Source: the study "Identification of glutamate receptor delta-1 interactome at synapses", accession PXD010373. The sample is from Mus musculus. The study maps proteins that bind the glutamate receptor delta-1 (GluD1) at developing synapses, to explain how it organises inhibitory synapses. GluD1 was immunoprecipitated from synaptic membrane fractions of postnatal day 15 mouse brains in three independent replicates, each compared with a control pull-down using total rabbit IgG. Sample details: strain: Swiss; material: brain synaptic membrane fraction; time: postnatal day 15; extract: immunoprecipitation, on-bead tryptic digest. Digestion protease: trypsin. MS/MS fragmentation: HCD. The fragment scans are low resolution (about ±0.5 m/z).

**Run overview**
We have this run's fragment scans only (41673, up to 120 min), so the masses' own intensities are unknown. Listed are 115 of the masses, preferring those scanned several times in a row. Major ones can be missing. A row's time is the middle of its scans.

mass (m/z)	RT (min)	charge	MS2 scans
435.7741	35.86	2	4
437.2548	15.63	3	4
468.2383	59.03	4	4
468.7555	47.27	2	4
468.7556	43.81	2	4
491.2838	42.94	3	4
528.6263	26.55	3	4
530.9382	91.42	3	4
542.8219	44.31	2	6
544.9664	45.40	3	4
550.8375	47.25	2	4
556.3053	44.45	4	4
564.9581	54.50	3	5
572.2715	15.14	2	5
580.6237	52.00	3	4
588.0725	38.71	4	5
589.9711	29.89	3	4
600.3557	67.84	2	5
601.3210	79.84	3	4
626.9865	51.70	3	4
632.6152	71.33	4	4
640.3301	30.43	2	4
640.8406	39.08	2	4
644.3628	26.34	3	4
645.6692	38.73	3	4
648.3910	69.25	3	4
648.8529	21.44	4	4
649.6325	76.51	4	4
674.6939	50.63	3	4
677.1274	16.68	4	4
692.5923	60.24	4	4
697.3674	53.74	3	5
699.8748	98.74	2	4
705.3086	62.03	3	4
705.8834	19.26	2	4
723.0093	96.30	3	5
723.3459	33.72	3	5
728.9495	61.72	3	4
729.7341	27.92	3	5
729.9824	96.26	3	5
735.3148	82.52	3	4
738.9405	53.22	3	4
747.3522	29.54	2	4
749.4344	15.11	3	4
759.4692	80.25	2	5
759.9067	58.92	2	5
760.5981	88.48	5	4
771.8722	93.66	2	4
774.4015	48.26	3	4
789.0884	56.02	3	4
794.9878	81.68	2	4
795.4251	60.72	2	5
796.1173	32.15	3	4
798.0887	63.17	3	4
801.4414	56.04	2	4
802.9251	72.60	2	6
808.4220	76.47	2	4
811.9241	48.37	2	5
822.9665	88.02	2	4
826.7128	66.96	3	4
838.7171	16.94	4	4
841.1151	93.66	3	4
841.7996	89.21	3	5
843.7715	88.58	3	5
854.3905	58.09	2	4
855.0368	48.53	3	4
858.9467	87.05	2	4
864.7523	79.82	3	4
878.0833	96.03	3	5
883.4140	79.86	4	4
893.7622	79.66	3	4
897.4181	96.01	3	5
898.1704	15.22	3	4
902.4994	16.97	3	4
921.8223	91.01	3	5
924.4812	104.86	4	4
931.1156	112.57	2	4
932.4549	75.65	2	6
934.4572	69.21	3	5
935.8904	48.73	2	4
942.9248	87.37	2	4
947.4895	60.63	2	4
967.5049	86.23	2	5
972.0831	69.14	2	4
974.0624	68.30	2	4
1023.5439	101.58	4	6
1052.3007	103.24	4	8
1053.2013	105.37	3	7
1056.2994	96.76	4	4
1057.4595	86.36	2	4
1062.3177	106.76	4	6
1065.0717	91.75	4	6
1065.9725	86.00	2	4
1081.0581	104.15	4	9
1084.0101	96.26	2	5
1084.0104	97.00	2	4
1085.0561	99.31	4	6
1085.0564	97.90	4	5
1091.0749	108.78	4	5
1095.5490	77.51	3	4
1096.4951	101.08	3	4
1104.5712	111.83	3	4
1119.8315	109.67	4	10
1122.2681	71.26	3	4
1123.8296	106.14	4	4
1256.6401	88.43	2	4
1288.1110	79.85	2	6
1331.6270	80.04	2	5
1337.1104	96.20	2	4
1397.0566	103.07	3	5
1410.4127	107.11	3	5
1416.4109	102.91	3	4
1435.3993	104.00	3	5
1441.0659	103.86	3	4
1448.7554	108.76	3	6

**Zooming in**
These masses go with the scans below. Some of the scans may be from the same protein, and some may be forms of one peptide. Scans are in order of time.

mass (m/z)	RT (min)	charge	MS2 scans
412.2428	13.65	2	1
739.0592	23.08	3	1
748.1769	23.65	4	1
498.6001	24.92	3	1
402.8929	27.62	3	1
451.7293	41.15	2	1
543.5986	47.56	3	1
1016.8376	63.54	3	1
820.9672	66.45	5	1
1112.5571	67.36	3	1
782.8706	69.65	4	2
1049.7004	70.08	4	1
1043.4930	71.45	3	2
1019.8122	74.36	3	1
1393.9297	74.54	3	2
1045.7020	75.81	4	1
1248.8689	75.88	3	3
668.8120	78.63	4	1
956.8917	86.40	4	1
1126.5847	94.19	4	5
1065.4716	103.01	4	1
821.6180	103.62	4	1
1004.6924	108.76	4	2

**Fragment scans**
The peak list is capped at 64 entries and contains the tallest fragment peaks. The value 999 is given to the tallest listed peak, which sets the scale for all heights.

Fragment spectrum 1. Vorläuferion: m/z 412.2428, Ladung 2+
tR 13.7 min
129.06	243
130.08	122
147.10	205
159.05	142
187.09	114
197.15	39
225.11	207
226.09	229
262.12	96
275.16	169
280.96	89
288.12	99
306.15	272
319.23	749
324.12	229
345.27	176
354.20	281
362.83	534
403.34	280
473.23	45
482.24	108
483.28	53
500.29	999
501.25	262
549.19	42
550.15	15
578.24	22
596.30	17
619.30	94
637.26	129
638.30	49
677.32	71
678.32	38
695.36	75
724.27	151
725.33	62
ID: VSHPQKK [firm]
Peaks accounted for:
129.06 y1-H2O+
147.10 y1+
159.05 a2+
187.09 b2+
275.16 y2+
306.15 b3-H2O+
319.23 y5++
324.12 b3+
362.83 y6++
482.24 y4-H2O+
500.29 y4+
501.25 y4+ isotope
549.19 b5+
550.15 b5+ isotope
619.30 y5-H2O+
637.26 y5+
638.30 y5+ isotope
677.32 b6+
678.32 b6+ isotope
724.27 y6+
725.33 y6+ isotope

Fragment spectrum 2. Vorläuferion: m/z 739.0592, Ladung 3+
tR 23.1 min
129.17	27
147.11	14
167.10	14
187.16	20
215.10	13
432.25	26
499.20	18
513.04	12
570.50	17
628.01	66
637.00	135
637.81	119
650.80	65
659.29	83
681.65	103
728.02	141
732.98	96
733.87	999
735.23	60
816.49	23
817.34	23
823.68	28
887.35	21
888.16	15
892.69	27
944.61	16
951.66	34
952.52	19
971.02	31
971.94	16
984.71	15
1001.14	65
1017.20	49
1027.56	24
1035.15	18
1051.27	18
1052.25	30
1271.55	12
ID: ITVQQGRTGNSEKEAALPSTK [firm]
Peaks accounted for:
129.17 y1-H2O+
147.11 y1+
215.10 b2+
432.25 y4+
732.98 p-H2O+++
733.87 p-NH3+++
816.49 y8+
823.68 y16++
887.35 y17++
892.69 b17++
951.66 y18++
1001.14 y19++
1271.55 b12+

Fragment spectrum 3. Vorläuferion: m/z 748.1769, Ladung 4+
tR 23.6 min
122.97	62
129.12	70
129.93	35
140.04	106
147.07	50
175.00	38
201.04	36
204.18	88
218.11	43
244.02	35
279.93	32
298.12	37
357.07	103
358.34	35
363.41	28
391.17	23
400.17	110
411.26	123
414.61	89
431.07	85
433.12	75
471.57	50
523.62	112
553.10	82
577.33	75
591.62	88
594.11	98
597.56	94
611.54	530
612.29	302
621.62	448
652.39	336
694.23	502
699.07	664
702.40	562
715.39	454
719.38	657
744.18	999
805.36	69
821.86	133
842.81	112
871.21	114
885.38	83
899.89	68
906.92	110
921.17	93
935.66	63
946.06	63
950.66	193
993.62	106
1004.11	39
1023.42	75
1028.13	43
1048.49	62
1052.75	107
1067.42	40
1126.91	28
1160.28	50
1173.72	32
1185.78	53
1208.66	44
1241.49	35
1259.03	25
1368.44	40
ID: no peptide assigned

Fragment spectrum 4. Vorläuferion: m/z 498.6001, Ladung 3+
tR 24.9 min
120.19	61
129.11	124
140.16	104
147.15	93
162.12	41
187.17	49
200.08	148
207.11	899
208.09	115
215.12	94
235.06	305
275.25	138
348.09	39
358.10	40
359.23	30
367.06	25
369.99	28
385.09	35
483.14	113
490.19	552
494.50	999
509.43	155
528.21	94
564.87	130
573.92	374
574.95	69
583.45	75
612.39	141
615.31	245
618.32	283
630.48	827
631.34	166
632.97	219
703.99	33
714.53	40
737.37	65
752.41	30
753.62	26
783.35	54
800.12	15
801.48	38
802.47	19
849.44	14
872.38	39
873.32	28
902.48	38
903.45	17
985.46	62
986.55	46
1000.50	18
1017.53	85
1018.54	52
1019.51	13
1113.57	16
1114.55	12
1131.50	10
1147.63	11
ID: SFLEDTSVPKDKK [firm]
Peaks accounted for:
120.19 imm(F)
129.11 y1-H2O+
147.15 y1+
207.11 a2+
235.06 b2+
275.25 y2+
348.09 b3+
509.43 y9++
564.87 y10-H2O++
573.92 y10++
615.31 y5+
630.48 y11++
703.99 y12++
714.53 y6+
801.48 y7+
802.47 y7+ isotope
902.48 y8+
903.45 y8+ isotope
1017.53 y9+
1018.54 y9+ isotope

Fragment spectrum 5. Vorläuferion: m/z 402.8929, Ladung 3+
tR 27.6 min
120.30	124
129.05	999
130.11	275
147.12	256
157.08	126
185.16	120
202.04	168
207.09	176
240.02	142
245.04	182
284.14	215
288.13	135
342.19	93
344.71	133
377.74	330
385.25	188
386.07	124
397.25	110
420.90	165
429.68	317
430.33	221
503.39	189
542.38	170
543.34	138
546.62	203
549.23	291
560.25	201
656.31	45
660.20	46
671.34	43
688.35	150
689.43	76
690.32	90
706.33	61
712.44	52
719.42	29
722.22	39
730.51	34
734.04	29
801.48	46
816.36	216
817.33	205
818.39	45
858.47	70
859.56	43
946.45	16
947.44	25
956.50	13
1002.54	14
ID: NSFGLKYLHK [firm]
Peaks accounted for:
129.05 y1-H2O+
147.12 y1+
202.04 b2+
284.14 y2+
344.71 y5++
397.25 y3+
429.68 y7++
503.39 y8++
546.62 y9++
560.25 y4+
671.34 y5-NH3+
688.35 y5+
689.43 y5+ isotope
801.48 y6+
858.47 y7+
859.56 y7+ isotope

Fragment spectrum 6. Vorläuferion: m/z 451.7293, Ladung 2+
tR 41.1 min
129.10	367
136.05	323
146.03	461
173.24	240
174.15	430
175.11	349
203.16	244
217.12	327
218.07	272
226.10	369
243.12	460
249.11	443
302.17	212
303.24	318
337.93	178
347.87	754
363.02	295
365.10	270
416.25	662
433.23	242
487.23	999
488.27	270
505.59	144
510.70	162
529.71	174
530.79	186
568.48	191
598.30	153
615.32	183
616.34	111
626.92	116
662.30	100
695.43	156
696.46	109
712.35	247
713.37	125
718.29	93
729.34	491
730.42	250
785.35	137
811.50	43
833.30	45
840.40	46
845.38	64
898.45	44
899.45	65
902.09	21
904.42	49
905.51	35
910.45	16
ID: (+42.01)-MNQALQR [firm]
Peaks accounted for:
146.03 a1+
174.15 b1+
303.24 y2+
416.25 y3+ or b3+
487.23 y4+ or b4+
598.30 y5-NH3+
615.32 y5+
712.35 y6-NH3+
713.37 y6-NH3+ isotope
729.34 y6+
730.42 y6+ isotope

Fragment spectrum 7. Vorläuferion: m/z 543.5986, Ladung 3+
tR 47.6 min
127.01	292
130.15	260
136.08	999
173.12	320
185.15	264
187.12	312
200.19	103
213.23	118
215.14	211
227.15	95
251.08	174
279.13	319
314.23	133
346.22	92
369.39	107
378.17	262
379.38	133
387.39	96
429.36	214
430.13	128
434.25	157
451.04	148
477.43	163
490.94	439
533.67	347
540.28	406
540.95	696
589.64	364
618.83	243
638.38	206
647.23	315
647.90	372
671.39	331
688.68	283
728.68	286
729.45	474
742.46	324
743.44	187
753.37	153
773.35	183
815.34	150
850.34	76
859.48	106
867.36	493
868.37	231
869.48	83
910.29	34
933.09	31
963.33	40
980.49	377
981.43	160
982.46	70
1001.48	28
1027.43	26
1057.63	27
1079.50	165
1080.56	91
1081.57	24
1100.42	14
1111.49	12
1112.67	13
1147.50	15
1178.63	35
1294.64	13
ID: GDYDVVINDYEKAK [firm]
Peaks accounted for:
130.15 y1-NH3+
136.08 imm(Y)
173.12 b2+
200.19 y2-H2O+
346.22 y3+
434.25 y7++
451.04 b4+
490.94 y8++
540.28 y9++
589.64 y10++
638.38 y5+
647.23 y11++
728.68 y12++
753.37 y6+
850.34 y7-NH3+
867.36 y7+
868.37 y7+ isotope
980.49 y8+
981.43 y8+ isotope
1079.50 y9+
1080.56 y9+ isotope
1178.63 y10+

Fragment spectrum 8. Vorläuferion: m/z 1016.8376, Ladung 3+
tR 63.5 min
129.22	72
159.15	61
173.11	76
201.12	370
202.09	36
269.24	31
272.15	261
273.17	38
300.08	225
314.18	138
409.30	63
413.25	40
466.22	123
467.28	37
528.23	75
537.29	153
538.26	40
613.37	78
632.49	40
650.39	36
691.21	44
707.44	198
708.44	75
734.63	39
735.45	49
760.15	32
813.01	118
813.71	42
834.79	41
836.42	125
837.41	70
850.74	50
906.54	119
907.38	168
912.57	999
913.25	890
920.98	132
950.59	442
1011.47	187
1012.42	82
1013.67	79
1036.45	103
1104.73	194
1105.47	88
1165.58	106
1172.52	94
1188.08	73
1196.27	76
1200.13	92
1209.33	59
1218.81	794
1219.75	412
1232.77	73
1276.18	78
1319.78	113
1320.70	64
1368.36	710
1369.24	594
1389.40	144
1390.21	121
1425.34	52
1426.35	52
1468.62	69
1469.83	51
ID: SLLPSDPMPSKNISLSSEEEAEGLAGHPR [firm]
Peaks accounted for:
173.11 a2+
201.12 b2+
269.24 y5++
272.15 y2+
314.18 b3+
409.30 y3+
466.22 y4+
467.28 y4+ isotope
537.29 y5+
538.26 y5+ isotope
613.37 b6+
650.39 y6+
707.44 y7+
708.44 y7+ isotope
813.01 y23+++
836.42 y8+
837.41 y8+ isotope
907.38 y9+
912.57 y26+++
950.59 y27+++
1036.45 y10+
1104.73 y21++
1165.58 y11+
1200.13 b23++
1218.81 y23++
1276.18 y24++
1319.78 y25++
1368.36 y26++
1389.40 b27++
1468.62 y14+

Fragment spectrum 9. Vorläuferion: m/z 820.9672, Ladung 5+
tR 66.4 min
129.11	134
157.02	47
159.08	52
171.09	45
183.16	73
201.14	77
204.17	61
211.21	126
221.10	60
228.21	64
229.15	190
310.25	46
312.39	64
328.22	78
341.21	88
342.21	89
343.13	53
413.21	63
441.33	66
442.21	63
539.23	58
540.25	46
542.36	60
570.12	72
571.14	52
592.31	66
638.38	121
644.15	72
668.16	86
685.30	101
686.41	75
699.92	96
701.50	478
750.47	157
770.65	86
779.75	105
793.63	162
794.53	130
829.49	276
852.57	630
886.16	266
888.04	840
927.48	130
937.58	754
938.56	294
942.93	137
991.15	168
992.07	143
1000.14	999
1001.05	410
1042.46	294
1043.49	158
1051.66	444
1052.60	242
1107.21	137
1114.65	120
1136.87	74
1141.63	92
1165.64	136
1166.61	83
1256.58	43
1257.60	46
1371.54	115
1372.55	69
ID: VGAKGPQQDSDSDDGEALGGNPMVAGFQDDVDIEDQTHGK at M+1 [firm]
Peaks accounted for:
129.11 a2+ or y1-H2O+
157.02 b2+
171.09 y3++
204.17 y2+
228.21 b3+
328.22 a4+
341.21 y3+
413.21 b5+
441.33 b9++
542.36 b11++
570.12 y5+
638.38 b7+
668.16 y6-NH3+
685.30 y6+
750.47 y13++
829.49 b17++
852.57 y15++
886.16 b18++
888.04 y16++
927.48 y8+
937.58 y17++
942.93 b20++
991.15 b21-H2O++
1000.14 b21++
1042.46 y9+
1043.49 y9+ isotope
1051.66 y19++
1136.87 y21++
1141.63 y10+
1165.64 y22++
1256.58 y11+
1371.54 y12+
1372.55 y12+ isotope

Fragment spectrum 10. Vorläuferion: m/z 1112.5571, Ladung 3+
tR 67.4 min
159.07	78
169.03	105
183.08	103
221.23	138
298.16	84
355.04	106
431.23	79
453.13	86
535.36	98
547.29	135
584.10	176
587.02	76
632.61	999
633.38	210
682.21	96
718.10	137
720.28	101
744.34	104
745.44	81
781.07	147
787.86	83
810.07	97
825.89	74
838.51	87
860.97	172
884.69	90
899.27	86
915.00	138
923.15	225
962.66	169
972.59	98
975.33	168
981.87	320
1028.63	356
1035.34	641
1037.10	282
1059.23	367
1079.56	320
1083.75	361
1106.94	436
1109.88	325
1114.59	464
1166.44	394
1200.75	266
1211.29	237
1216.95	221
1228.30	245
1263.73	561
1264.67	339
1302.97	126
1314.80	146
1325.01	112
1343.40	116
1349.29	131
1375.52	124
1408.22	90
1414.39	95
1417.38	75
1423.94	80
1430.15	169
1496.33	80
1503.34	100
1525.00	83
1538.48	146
ID: FPVREDLSDVTDEDTGPAQPPPPSKLPGAFR [good]
Peaks accounted for:
535.36 y10++
547.29 y5+
632.61 y12++
744.34 b6+
810.07 b14++
981.87 y19++ or b28+++
1037.10 b19++
1059.23 b9+
1166.44 y11+
1263.73 y12+
1264.67 y12+ isotope
1496.33 y28++
1503.34 b13+

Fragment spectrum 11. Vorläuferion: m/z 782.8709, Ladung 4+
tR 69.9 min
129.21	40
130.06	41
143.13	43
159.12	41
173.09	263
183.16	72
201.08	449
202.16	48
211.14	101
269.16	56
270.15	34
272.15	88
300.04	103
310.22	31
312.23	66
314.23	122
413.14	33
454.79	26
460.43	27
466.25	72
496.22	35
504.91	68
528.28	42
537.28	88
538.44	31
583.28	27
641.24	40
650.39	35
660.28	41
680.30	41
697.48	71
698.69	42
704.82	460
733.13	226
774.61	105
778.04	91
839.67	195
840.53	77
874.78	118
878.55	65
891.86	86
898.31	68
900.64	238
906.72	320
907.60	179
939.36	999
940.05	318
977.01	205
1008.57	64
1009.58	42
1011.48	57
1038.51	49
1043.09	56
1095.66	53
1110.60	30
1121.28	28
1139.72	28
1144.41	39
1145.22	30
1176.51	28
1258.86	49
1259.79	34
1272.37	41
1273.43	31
ID: no peptide assigned

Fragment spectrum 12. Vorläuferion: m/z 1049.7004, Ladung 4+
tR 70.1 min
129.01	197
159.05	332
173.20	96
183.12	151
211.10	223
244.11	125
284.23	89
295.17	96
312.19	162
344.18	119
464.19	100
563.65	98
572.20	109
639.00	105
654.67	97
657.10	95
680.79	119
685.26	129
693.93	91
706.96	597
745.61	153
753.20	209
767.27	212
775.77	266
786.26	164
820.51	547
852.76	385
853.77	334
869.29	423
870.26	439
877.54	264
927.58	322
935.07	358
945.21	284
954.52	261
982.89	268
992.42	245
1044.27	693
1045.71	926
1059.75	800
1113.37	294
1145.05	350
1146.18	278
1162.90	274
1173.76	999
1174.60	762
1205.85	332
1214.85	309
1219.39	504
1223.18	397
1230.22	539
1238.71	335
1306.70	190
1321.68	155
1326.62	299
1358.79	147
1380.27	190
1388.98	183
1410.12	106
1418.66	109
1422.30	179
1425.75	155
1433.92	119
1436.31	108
ID: VGAKGPQQDS(+79.97)DSDDGEALGGNPM(+15.99)VAGFQDDVDIEDQTHGK [tentative]; VGAKGPQQDSDS(+79.97)DDGEALGGNPM(+15.99)VAGFQDDVDIEDQTHGK [speculative]
The fragments leave the site open.
Peaks accounted for (best match):
129.01 a2+ or y1-H2O+
464.19 y8++
685.26 y6+
820.51 b17-H3PO4++ or y23+++
869.29 b17++
927.58 y8+
954.52 b19++
982.89 b20++ or y28+++
1059.75 y19++
1113.37 b23-H3PO4++
1145.05 y21++
1162.90 b24-H3PO4++
1173.76 y22++
1230.22 y23++
1358.79 y26++

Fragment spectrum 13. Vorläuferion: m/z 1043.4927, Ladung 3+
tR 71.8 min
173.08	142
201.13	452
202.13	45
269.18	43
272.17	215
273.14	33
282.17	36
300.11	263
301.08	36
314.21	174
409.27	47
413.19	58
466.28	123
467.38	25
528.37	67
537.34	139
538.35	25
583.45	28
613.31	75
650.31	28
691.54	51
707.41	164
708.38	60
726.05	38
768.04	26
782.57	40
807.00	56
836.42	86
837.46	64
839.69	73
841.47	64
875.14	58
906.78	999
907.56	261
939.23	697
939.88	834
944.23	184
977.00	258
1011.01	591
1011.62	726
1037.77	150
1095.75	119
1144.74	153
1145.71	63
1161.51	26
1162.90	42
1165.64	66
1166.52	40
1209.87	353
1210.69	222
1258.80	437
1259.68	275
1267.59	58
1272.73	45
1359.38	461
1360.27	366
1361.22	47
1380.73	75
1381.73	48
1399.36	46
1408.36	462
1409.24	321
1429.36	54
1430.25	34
Relative to scan 8, the neutral mass is about 79.97 Da heavier. Recurring here: that scan's y3+, y4+, y5+, y5++, y6+, y7+, y8+ and y11+. Moved by the same mass, divided by the ion's charge: scan 8's y21++ to 1144.74, y23++ to 1258.80, y26++ to 1408.36, y26+++ to 939.23, y27+++ to 977.00.
ID: SLLPSDPMPSKNISLS(+79.97)SEEEAEGLAGHPR [fair]; SLLPSDPMPSKNIS(+79.97)LSSEEEAEGLAGHPR [speculative]; SLLPSDPMPSKNISLSS(+79.97)EEEAEGLAGHPR [speculative]
The fragments leave the site open.
Peaks accounted for (best match):
173.08 a2+
201.13 b2+
269.18 y5++
272.17 y2+
314.21 b3+
409.27 y3+
466.28 y4+
467.38 y4+ isotope
537.34 y5+
538.35 y5+ isotope
613.31 b6+
650.31 y6+
707.41 y7+
708.38 y7+ isotope
836.42 y8+
841.47 b8+
906.78 y25+++ or y26-H3PO4+++
939.23 y26+++
944.23 y27-H3PO4+++
977.00 y27+++
1011.01 p-H3PO4+++
1037.77 p-H2O+++
1095.75 y21-H3PO4++ or y20++
1144.74 y21++
1162.90 b22-H3PO4++
1165.64 y11+
1166.52 y11+ isotope
1209.87 y22++ or y23-H3PO4++
1258.80 y23++
1359.38 y26-H3PO4++ or y25++
1380.73 b13+
1408.36 y26++

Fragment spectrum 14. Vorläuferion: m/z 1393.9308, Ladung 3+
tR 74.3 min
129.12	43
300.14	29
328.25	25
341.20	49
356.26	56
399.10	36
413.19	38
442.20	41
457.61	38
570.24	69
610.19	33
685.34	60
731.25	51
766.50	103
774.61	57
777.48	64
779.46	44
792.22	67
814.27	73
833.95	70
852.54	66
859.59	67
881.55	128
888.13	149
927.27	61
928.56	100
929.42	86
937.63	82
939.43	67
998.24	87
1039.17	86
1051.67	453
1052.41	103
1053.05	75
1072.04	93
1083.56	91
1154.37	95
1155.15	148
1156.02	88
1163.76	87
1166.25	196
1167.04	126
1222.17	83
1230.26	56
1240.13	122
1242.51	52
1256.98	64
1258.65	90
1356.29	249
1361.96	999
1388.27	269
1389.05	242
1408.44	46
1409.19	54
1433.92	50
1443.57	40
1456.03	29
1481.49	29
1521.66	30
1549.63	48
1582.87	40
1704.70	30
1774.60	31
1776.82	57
ID: VGAKGPQQDSDS(+79.97)DDGEALGGNPMVAGFQDDVDIEDQTHGK [fair]; VGAKGPQQDS(+79.97)DSDDGEALGGNPMVAGFQDDVDIEDQTHGK [speculative]
The fragments leave the site open.
Peaks accounted for (best match):
328.25 a4+
341.20 y3+
356.26 b4+
413.19 b5+
442.20 y4+
570.24 y5+
685.34 y6+
766.50 b8+
777.48 y22+++
814.27 y7+
833.95 b16++
852.54 y15++
881.55 b9+
888.13 y16++
937.63 y17++
939.43 y27+++
1039.17 y30-H3PO4+++ or b22-H3PO4++
1051.67 y19++
1083.56 b11+
1154.37 b23++
1222.17 y23++
1230.26 b25-H2O++
1258.65 b26-H2O++
1356.29 b28-H3PO4++
1388.27 p-H2O+++
1408.44 y27++

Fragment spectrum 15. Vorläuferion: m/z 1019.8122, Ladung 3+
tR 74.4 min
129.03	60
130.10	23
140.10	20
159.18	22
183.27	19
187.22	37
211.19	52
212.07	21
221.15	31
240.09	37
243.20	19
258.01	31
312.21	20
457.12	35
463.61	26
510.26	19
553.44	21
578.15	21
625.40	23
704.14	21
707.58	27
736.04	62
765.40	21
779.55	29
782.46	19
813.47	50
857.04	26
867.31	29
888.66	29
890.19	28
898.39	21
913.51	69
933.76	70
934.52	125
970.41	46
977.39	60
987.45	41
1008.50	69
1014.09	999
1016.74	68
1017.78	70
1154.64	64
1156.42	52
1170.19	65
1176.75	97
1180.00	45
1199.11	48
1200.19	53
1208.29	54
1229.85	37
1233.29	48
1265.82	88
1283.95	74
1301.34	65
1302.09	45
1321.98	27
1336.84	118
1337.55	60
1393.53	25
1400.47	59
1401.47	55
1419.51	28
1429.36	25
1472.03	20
ID: EQKAADELEAFLGGGAPGSRHPGGGDYEEL [good]
Peaks accounted for:
240.09 b2-H2O+
258.01 b2+
457.12 b4+
510.26 b5-H2O+
553.44 y4+
782.46 y7+
857.04 y18++
913.51 y19++
934.52 y28+++
1014.09 p-H2O+++
1208.29 y24++
1265.82 y25++
1301.34 y26++
1336.84 y27++

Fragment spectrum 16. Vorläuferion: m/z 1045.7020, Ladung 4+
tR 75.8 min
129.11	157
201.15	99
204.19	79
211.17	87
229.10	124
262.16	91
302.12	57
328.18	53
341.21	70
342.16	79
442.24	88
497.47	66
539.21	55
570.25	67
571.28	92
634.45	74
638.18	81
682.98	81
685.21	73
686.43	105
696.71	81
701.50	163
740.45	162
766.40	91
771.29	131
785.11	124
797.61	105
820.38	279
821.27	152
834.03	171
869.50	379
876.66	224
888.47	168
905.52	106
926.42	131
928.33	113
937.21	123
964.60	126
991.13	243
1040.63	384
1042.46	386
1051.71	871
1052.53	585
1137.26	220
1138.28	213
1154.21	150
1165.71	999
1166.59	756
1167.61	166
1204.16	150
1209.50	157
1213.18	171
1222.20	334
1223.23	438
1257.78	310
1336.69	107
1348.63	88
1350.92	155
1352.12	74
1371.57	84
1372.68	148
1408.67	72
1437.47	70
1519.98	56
ID: VGAKGPQQDS(+79.97)DSDDGEALGGNPMVAGFQDDVDIEDQTHGK [tentative]; VGAKGPQQDSDS(+79.97)DDGEALGGNPMVAGFQDDVDIEDQTHGK [speculative]
The fragments leave the site open.
Peaks accounted for (best match):
129.11 a2+ or y1-H2O+
204.19 y2+
328.18 a4+
341.21 y3+
442.24 y4+
570.25 y5+
571.28 y10++
634.45 b13-H3PO4++
638.18 b7+
685.21 y6+
686.43 y12++
766.40 b8+
785.11 b16-H3PO4++
820.38 b17-H3PO4++
834.03 b16++
869.50 b17++
905.52 b19-H3PO4++
991.13 b21-H3PO4++
1042.46 y9+
1051.71 y19++
1137.26 y21++
1154.21 b23++
1165.71 y22++
1213.18 y23-H2O++
1222.20 y23++
1257.78 y24++
1348.63 b13-NH3+
1350.92 y26++
1371.57 y12+
1519.98 b30++

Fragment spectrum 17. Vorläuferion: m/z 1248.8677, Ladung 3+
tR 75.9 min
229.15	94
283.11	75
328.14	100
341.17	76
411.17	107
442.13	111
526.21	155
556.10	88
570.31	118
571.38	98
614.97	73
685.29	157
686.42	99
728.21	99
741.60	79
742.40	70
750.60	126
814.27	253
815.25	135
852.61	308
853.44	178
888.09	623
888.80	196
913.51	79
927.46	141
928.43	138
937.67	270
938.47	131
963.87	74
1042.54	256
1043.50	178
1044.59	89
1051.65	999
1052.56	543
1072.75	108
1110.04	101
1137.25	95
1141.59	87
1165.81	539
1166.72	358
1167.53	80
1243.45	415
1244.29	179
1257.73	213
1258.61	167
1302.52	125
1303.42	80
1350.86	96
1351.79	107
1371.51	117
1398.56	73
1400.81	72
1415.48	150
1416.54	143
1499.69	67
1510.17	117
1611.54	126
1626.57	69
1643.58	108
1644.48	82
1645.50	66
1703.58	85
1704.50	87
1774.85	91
ID: GPQQDSDSDDGEALGGNPMVAGFQDDVDIEDQTHGK [firm]
Peaks accounted for:
283.11 b3+
341.17 y3+
411.17 b4+
442.13 y4+
526.21 b5+
570.31 y5+
685.29 y6+
728.21 b7+
750.60 y13++
814.27 y7+
852.61 y15++
888.09 y16++
927.46 y8+
937.67 y17++
1042.54 y9+
1043.50 y9+ isotope
1051.65 y19++
1137.25 y21++
1141.59 y10+
1165.81 y22++
1257.73 y24++
1302.52 b13+ or b26++
1350.86 y26++
1371.51 y12+
1398.56 b14-NH3+
1400.81 b28-H2O++
1415.48 b14+
1416.54 b14+ isotope
1499.69 y13+
1626.57 b17-NH3+
1643.58 b17+
1644.48 b17+ isotope
1703.58 y15+
1704.50 y15+ isotope
1774.85 y16+

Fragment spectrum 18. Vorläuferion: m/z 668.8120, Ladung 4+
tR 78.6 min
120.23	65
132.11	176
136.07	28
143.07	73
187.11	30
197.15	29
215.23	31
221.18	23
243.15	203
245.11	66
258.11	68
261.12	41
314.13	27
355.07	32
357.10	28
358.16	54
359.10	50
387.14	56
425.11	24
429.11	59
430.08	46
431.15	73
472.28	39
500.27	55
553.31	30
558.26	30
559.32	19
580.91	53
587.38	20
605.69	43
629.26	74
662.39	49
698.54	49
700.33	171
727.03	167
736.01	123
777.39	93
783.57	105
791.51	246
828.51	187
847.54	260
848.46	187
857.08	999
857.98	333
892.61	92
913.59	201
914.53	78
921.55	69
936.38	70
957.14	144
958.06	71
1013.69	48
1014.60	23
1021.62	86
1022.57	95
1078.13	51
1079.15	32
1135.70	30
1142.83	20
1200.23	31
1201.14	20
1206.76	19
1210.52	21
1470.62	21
Against scan 15, this peptide measures about 385.20 Da lighter. Shared peaks include scan 15's y4+, y18++ and y19++.
ID: AADELEAFLGGGAPGSRHPGGGDYEEL [firm]
Peaks accounted for:
132.11 y1+
136.07 imm(Y)
143.07 b2+
243.15 y2-H2O+
258.11 b3+
261.12 y2+
387.14 b4+
472.28 a5+
500.27 b5+
553.31 y4+
629.26 b6+
700.33 b7+
727.03 y14-H2O++
736.01 y14++
791.51 b17-H2O++ or y16-NH3++
828.51 y17++
857.08 y18++
913.59 y19++
936.38 y9+
1022.57 y21++
1078.13 y22-H2O++
1470.62 y14+

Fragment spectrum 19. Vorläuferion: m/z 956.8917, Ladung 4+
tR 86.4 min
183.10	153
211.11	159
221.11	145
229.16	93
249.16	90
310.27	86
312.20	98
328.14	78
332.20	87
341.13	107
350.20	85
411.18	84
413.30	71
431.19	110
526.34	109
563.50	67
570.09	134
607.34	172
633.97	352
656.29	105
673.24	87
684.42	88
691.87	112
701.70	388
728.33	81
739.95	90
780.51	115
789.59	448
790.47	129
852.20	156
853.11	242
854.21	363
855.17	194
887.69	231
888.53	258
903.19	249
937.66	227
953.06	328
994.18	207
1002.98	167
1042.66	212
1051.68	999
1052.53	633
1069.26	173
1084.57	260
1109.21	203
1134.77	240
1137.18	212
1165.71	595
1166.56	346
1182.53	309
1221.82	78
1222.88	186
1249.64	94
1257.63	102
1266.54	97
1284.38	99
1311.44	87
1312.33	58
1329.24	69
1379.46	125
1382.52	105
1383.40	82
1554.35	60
Relative to scan 17, the neutral mass is about 79.96 Da heavier. The peaks in common include that scan's b7+, y3+, y5+, y17++, y19++, y21++, y22++ and y24++.
ID: GPQQDSDS(+79.97)DDGEALGGNPMVAGFQDDVDIEDQTHGK [fair]; GPQQDS(+79.97)DSDDGEALGGNPMVAGFQDDVDIEDQTHGK [speculative]
The fragments leave the site open.
Peaks accounted for (best match):
341.13 y3+
411.18 b4+
526.34 b5+
563.50 b10++
570.09 y5+
691.87 b13++
701.70 y19+++
728.33 b7+
937.66 y17++
994.18 y18-H2O++
1002.98 y18++
1042.66 y9+ or y19-H2O++
1051.68 y19++
1137.18 y21++
1165.71 y22++
1182.53 b11+
1221.82 y23++
1257.63 y24++
1284.38 b13-H3PO4+
1311.44 b12+
1312.33 b12+ isotope
1382.52 b13+
1383.40 b13+ isotope

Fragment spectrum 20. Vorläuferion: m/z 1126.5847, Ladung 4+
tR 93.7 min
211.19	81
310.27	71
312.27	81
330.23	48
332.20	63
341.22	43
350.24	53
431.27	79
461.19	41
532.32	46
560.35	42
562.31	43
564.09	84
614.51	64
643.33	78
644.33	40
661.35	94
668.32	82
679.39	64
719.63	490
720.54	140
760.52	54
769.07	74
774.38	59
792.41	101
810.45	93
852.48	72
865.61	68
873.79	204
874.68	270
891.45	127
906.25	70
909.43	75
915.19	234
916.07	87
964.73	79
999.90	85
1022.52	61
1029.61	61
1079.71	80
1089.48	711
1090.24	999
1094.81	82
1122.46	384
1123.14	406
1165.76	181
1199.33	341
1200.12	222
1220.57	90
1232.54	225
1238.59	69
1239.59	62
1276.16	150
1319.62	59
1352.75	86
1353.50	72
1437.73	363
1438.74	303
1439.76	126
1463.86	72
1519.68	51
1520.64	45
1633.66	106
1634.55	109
ID: no reliable match

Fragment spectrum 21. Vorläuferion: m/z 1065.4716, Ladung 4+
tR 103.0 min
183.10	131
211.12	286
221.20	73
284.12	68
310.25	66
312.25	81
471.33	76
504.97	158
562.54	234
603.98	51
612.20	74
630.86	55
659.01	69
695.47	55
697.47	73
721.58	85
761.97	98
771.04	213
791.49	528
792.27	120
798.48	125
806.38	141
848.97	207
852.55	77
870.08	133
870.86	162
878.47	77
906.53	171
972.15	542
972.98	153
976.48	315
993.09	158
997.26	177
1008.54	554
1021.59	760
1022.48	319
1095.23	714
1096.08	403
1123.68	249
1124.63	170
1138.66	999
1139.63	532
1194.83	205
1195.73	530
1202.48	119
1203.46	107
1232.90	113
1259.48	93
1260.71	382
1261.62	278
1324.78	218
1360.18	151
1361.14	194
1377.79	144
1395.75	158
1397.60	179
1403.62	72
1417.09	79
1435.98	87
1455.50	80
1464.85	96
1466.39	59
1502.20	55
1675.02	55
ID: DKQVSSESDPEGPIAAQMLSFVMDDPDFESDESDTQRR [good]
Peaks accounted for:
471.33 b4+
771.04 b15++
791.49 y13++
806.38 b16++
848.97 y14++
870.86 b17++
906.53 y15++
972.15 y16++
976.48 b9+
1021.59 y17++
1095.23 y29+++ or y18++
1138.66 y19++
1194.83 y20++
1202.48 b11+
1203.46 b11+ isotope
1259.48 b12+
1260.71 y21++
1324.78 y22++
1360.18 y23++
1395.75 y24++

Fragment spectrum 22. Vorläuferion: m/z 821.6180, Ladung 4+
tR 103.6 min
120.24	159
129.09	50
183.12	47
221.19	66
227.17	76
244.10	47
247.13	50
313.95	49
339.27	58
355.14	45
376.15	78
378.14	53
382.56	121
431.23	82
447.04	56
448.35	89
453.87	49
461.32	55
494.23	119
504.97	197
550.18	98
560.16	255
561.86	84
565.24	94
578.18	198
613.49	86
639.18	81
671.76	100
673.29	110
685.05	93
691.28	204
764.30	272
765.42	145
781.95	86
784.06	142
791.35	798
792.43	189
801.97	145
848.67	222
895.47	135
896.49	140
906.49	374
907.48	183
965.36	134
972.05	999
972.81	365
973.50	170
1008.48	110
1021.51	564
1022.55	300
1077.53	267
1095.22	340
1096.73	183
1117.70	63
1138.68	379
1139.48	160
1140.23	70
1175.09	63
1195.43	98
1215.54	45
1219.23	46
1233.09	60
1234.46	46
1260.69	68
Against scan 21, this peptide measures about 975.41 Da lighter. Shared peaks include that scan's y13++, y14++, y15++, y16++, y17++, y19++ and y21++. Moved by the same mass: scan 21's b11+ to 227.17 (b2+ here).
ID: PEGPIAAQMLSFVMDDPDFESDESDTQRR [firm]
Peaks accounted for:
227.17 b2+
313.95 y2-NH3+
494.23 b5+
560.16 y4+
565.24 b6+
764.30 b8+
765.42 b8+ isotope
791.35 y13++
848.67 y14++
895.47 b9+
906.49 y15++
972.05 y16++
1008.48 b10+
1021.51 y17++
1077.53 b11-H2O+
1095.22 y18++ or b11+
1138.68 y19++
1195.43 y20++
1260.69 y21++

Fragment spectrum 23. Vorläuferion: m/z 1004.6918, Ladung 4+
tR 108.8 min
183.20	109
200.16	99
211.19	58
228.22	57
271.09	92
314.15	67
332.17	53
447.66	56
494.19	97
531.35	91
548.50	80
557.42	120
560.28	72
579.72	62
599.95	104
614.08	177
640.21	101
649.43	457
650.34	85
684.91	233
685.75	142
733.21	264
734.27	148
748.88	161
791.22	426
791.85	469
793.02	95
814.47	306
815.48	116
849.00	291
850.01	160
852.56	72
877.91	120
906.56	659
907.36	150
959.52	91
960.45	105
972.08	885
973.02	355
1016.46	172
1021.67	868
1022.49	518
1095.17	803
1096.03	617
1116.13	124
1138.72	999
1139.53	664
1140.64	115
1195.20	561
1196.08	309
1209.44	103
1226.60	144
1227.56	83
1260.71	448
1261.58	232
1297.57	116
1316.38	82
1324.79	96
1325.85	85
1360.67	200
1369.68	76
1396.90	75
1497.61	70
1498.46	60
Relative to scan 21, this peptide measures about 243.12 Da lighter. Recurring here: that scan's y14++, y15++, y16++, y17++, y19++, y20++, y21++ and y22++. Moved by the same mass, divided by the ion's charge: that scan's b4+ to 228.22 (b2+ here), b9+ to 733.21 (b7+ here), b11+ to 959.52 (b9+ here), b12+ to 1016.46 (b10+ here), b15++ to 649.43 (b13++ here).
ID: QVSSESDPEGPIAAQMLSFVMDDPDFESDESDTQRR [firm]
Peaks accounted for:
200.16 a2+
211.19 b2-NH3+
228.22 b2+
314.15 y2-NH3+
531.35 b5+
557.42 b11++
560.28 y4+
614.08 b12++
649.43 b13++
733.21 b7+
734.27 b7+ isotope
748.88 b15++
791.22 y13++ or y20-H2O+++
814.47 b16++
849.00 y14++
906.56 y15++
959.52 b9+
972.08 y16++
1016.46 b10+
1021.67 y17++
1095.17 y18++
1138.72 y19++
1195.20 y20++
1209.44 b12-NH3+ or b23-H2O++
1226.60 b12+
1227.56 b12+ isotope
1260.71 y21++
1297.57 b13+
1324.79 y22++
1369.68 y11+

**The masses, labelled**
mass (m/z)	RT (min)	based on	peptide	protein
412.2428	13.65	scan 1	VSHPQKK	Rabl6
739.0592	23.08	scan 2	ITVQQGRTGNSEKEAALPSTK	Fip1l1
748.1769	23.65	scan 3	unknown	-
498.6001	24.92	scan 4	SFLEDTSVPKDKK	Rabl6
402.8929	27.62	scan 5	NSFGLKYLHK	Rabl6
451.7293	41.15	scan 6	(+42.01)-MNQALQR	Rabl6
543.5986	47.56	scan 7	GDYDVVINDYEKAK	Exoc2
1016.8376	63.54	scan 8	SLLPSDPMPSKNISLSSEEEAEGLAGHPR	Rabl6
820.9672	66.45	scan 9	VGAKGPQQDSDSDDGEALGGNPMVAGFQDDVDIEDQTHGK at M+1	Rabl6
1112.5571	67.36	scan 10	FPVREDLSDVTDEDTGPAQPPPPSKLPGAFR	Rabl6
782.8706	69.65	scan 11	unknown	-
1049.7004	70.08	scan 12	VGAKGPQQDS(+79.97)DSDDGEALGGNPM(+15.99)VAGFQDDVDIEDQTHGK (uncertain)	Rabl6, if the peptide is right
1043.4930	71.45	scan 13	SLLPSDPMPSKNISLS(+79.97)SEEEAEGLAGHPR (site uncertain)	Rabl6
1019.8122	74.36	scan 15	EQKAADELEAFLGGGAPGSRHPGGGDYEEL	Rabl6
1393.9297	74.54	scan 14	VGAKGPQQDSDS(+79.97)DDGEALGGNPMVAGFQDDVDIEDQTHGK (site uncertain)	Rabl6
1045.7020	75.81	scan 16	VGAKGPQQDS(+79.97)DSDDGEALGGNPMVAGFQDDVDIEDQTHGK (site uncertain)	Rabl6
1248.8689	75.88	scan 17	GPQQDSDSDDGEALGGNPMVAGFQDDVDIEDQTHGK	Rabl6
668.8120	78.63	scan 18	AADELEAFLGGGAPGSRHPGGGDYEEL	Rabl6
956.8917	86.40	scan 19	GPQQDSDS(+79.97)DDGEALGGNPMVAGFQDDVDIEDQTHGK (site uncertain)	Rabl6
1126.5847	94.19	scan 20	unknown	-
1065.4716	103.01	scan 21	DKQVSSESDPEGPIAAQMLSFVMDDPDFESDESDTQRR	Rabl6
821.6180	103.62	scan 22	PEGPIAAQMLSFVMDDPDFESDESDTQRR	Rabl6
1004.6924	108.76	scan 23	QVSSESDPEGPIAAQMLSFVMDDPDFESDESDTQRR	Rabl6

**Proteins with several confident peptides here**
- Scans 1, 4, 5, 6, 8, 9, 10, 13, 14, 15, 16, 17, 18, 19, 21, 22 and 23: 13 peptides of Rab-like protein 6 (Rabl6, Q5U3K5). These scans cover residues 28-34, 216-225, 414-495, 513-519, 546-583, 587-617 and 696-725 of its 725 residues. Scan 12 may belong here too.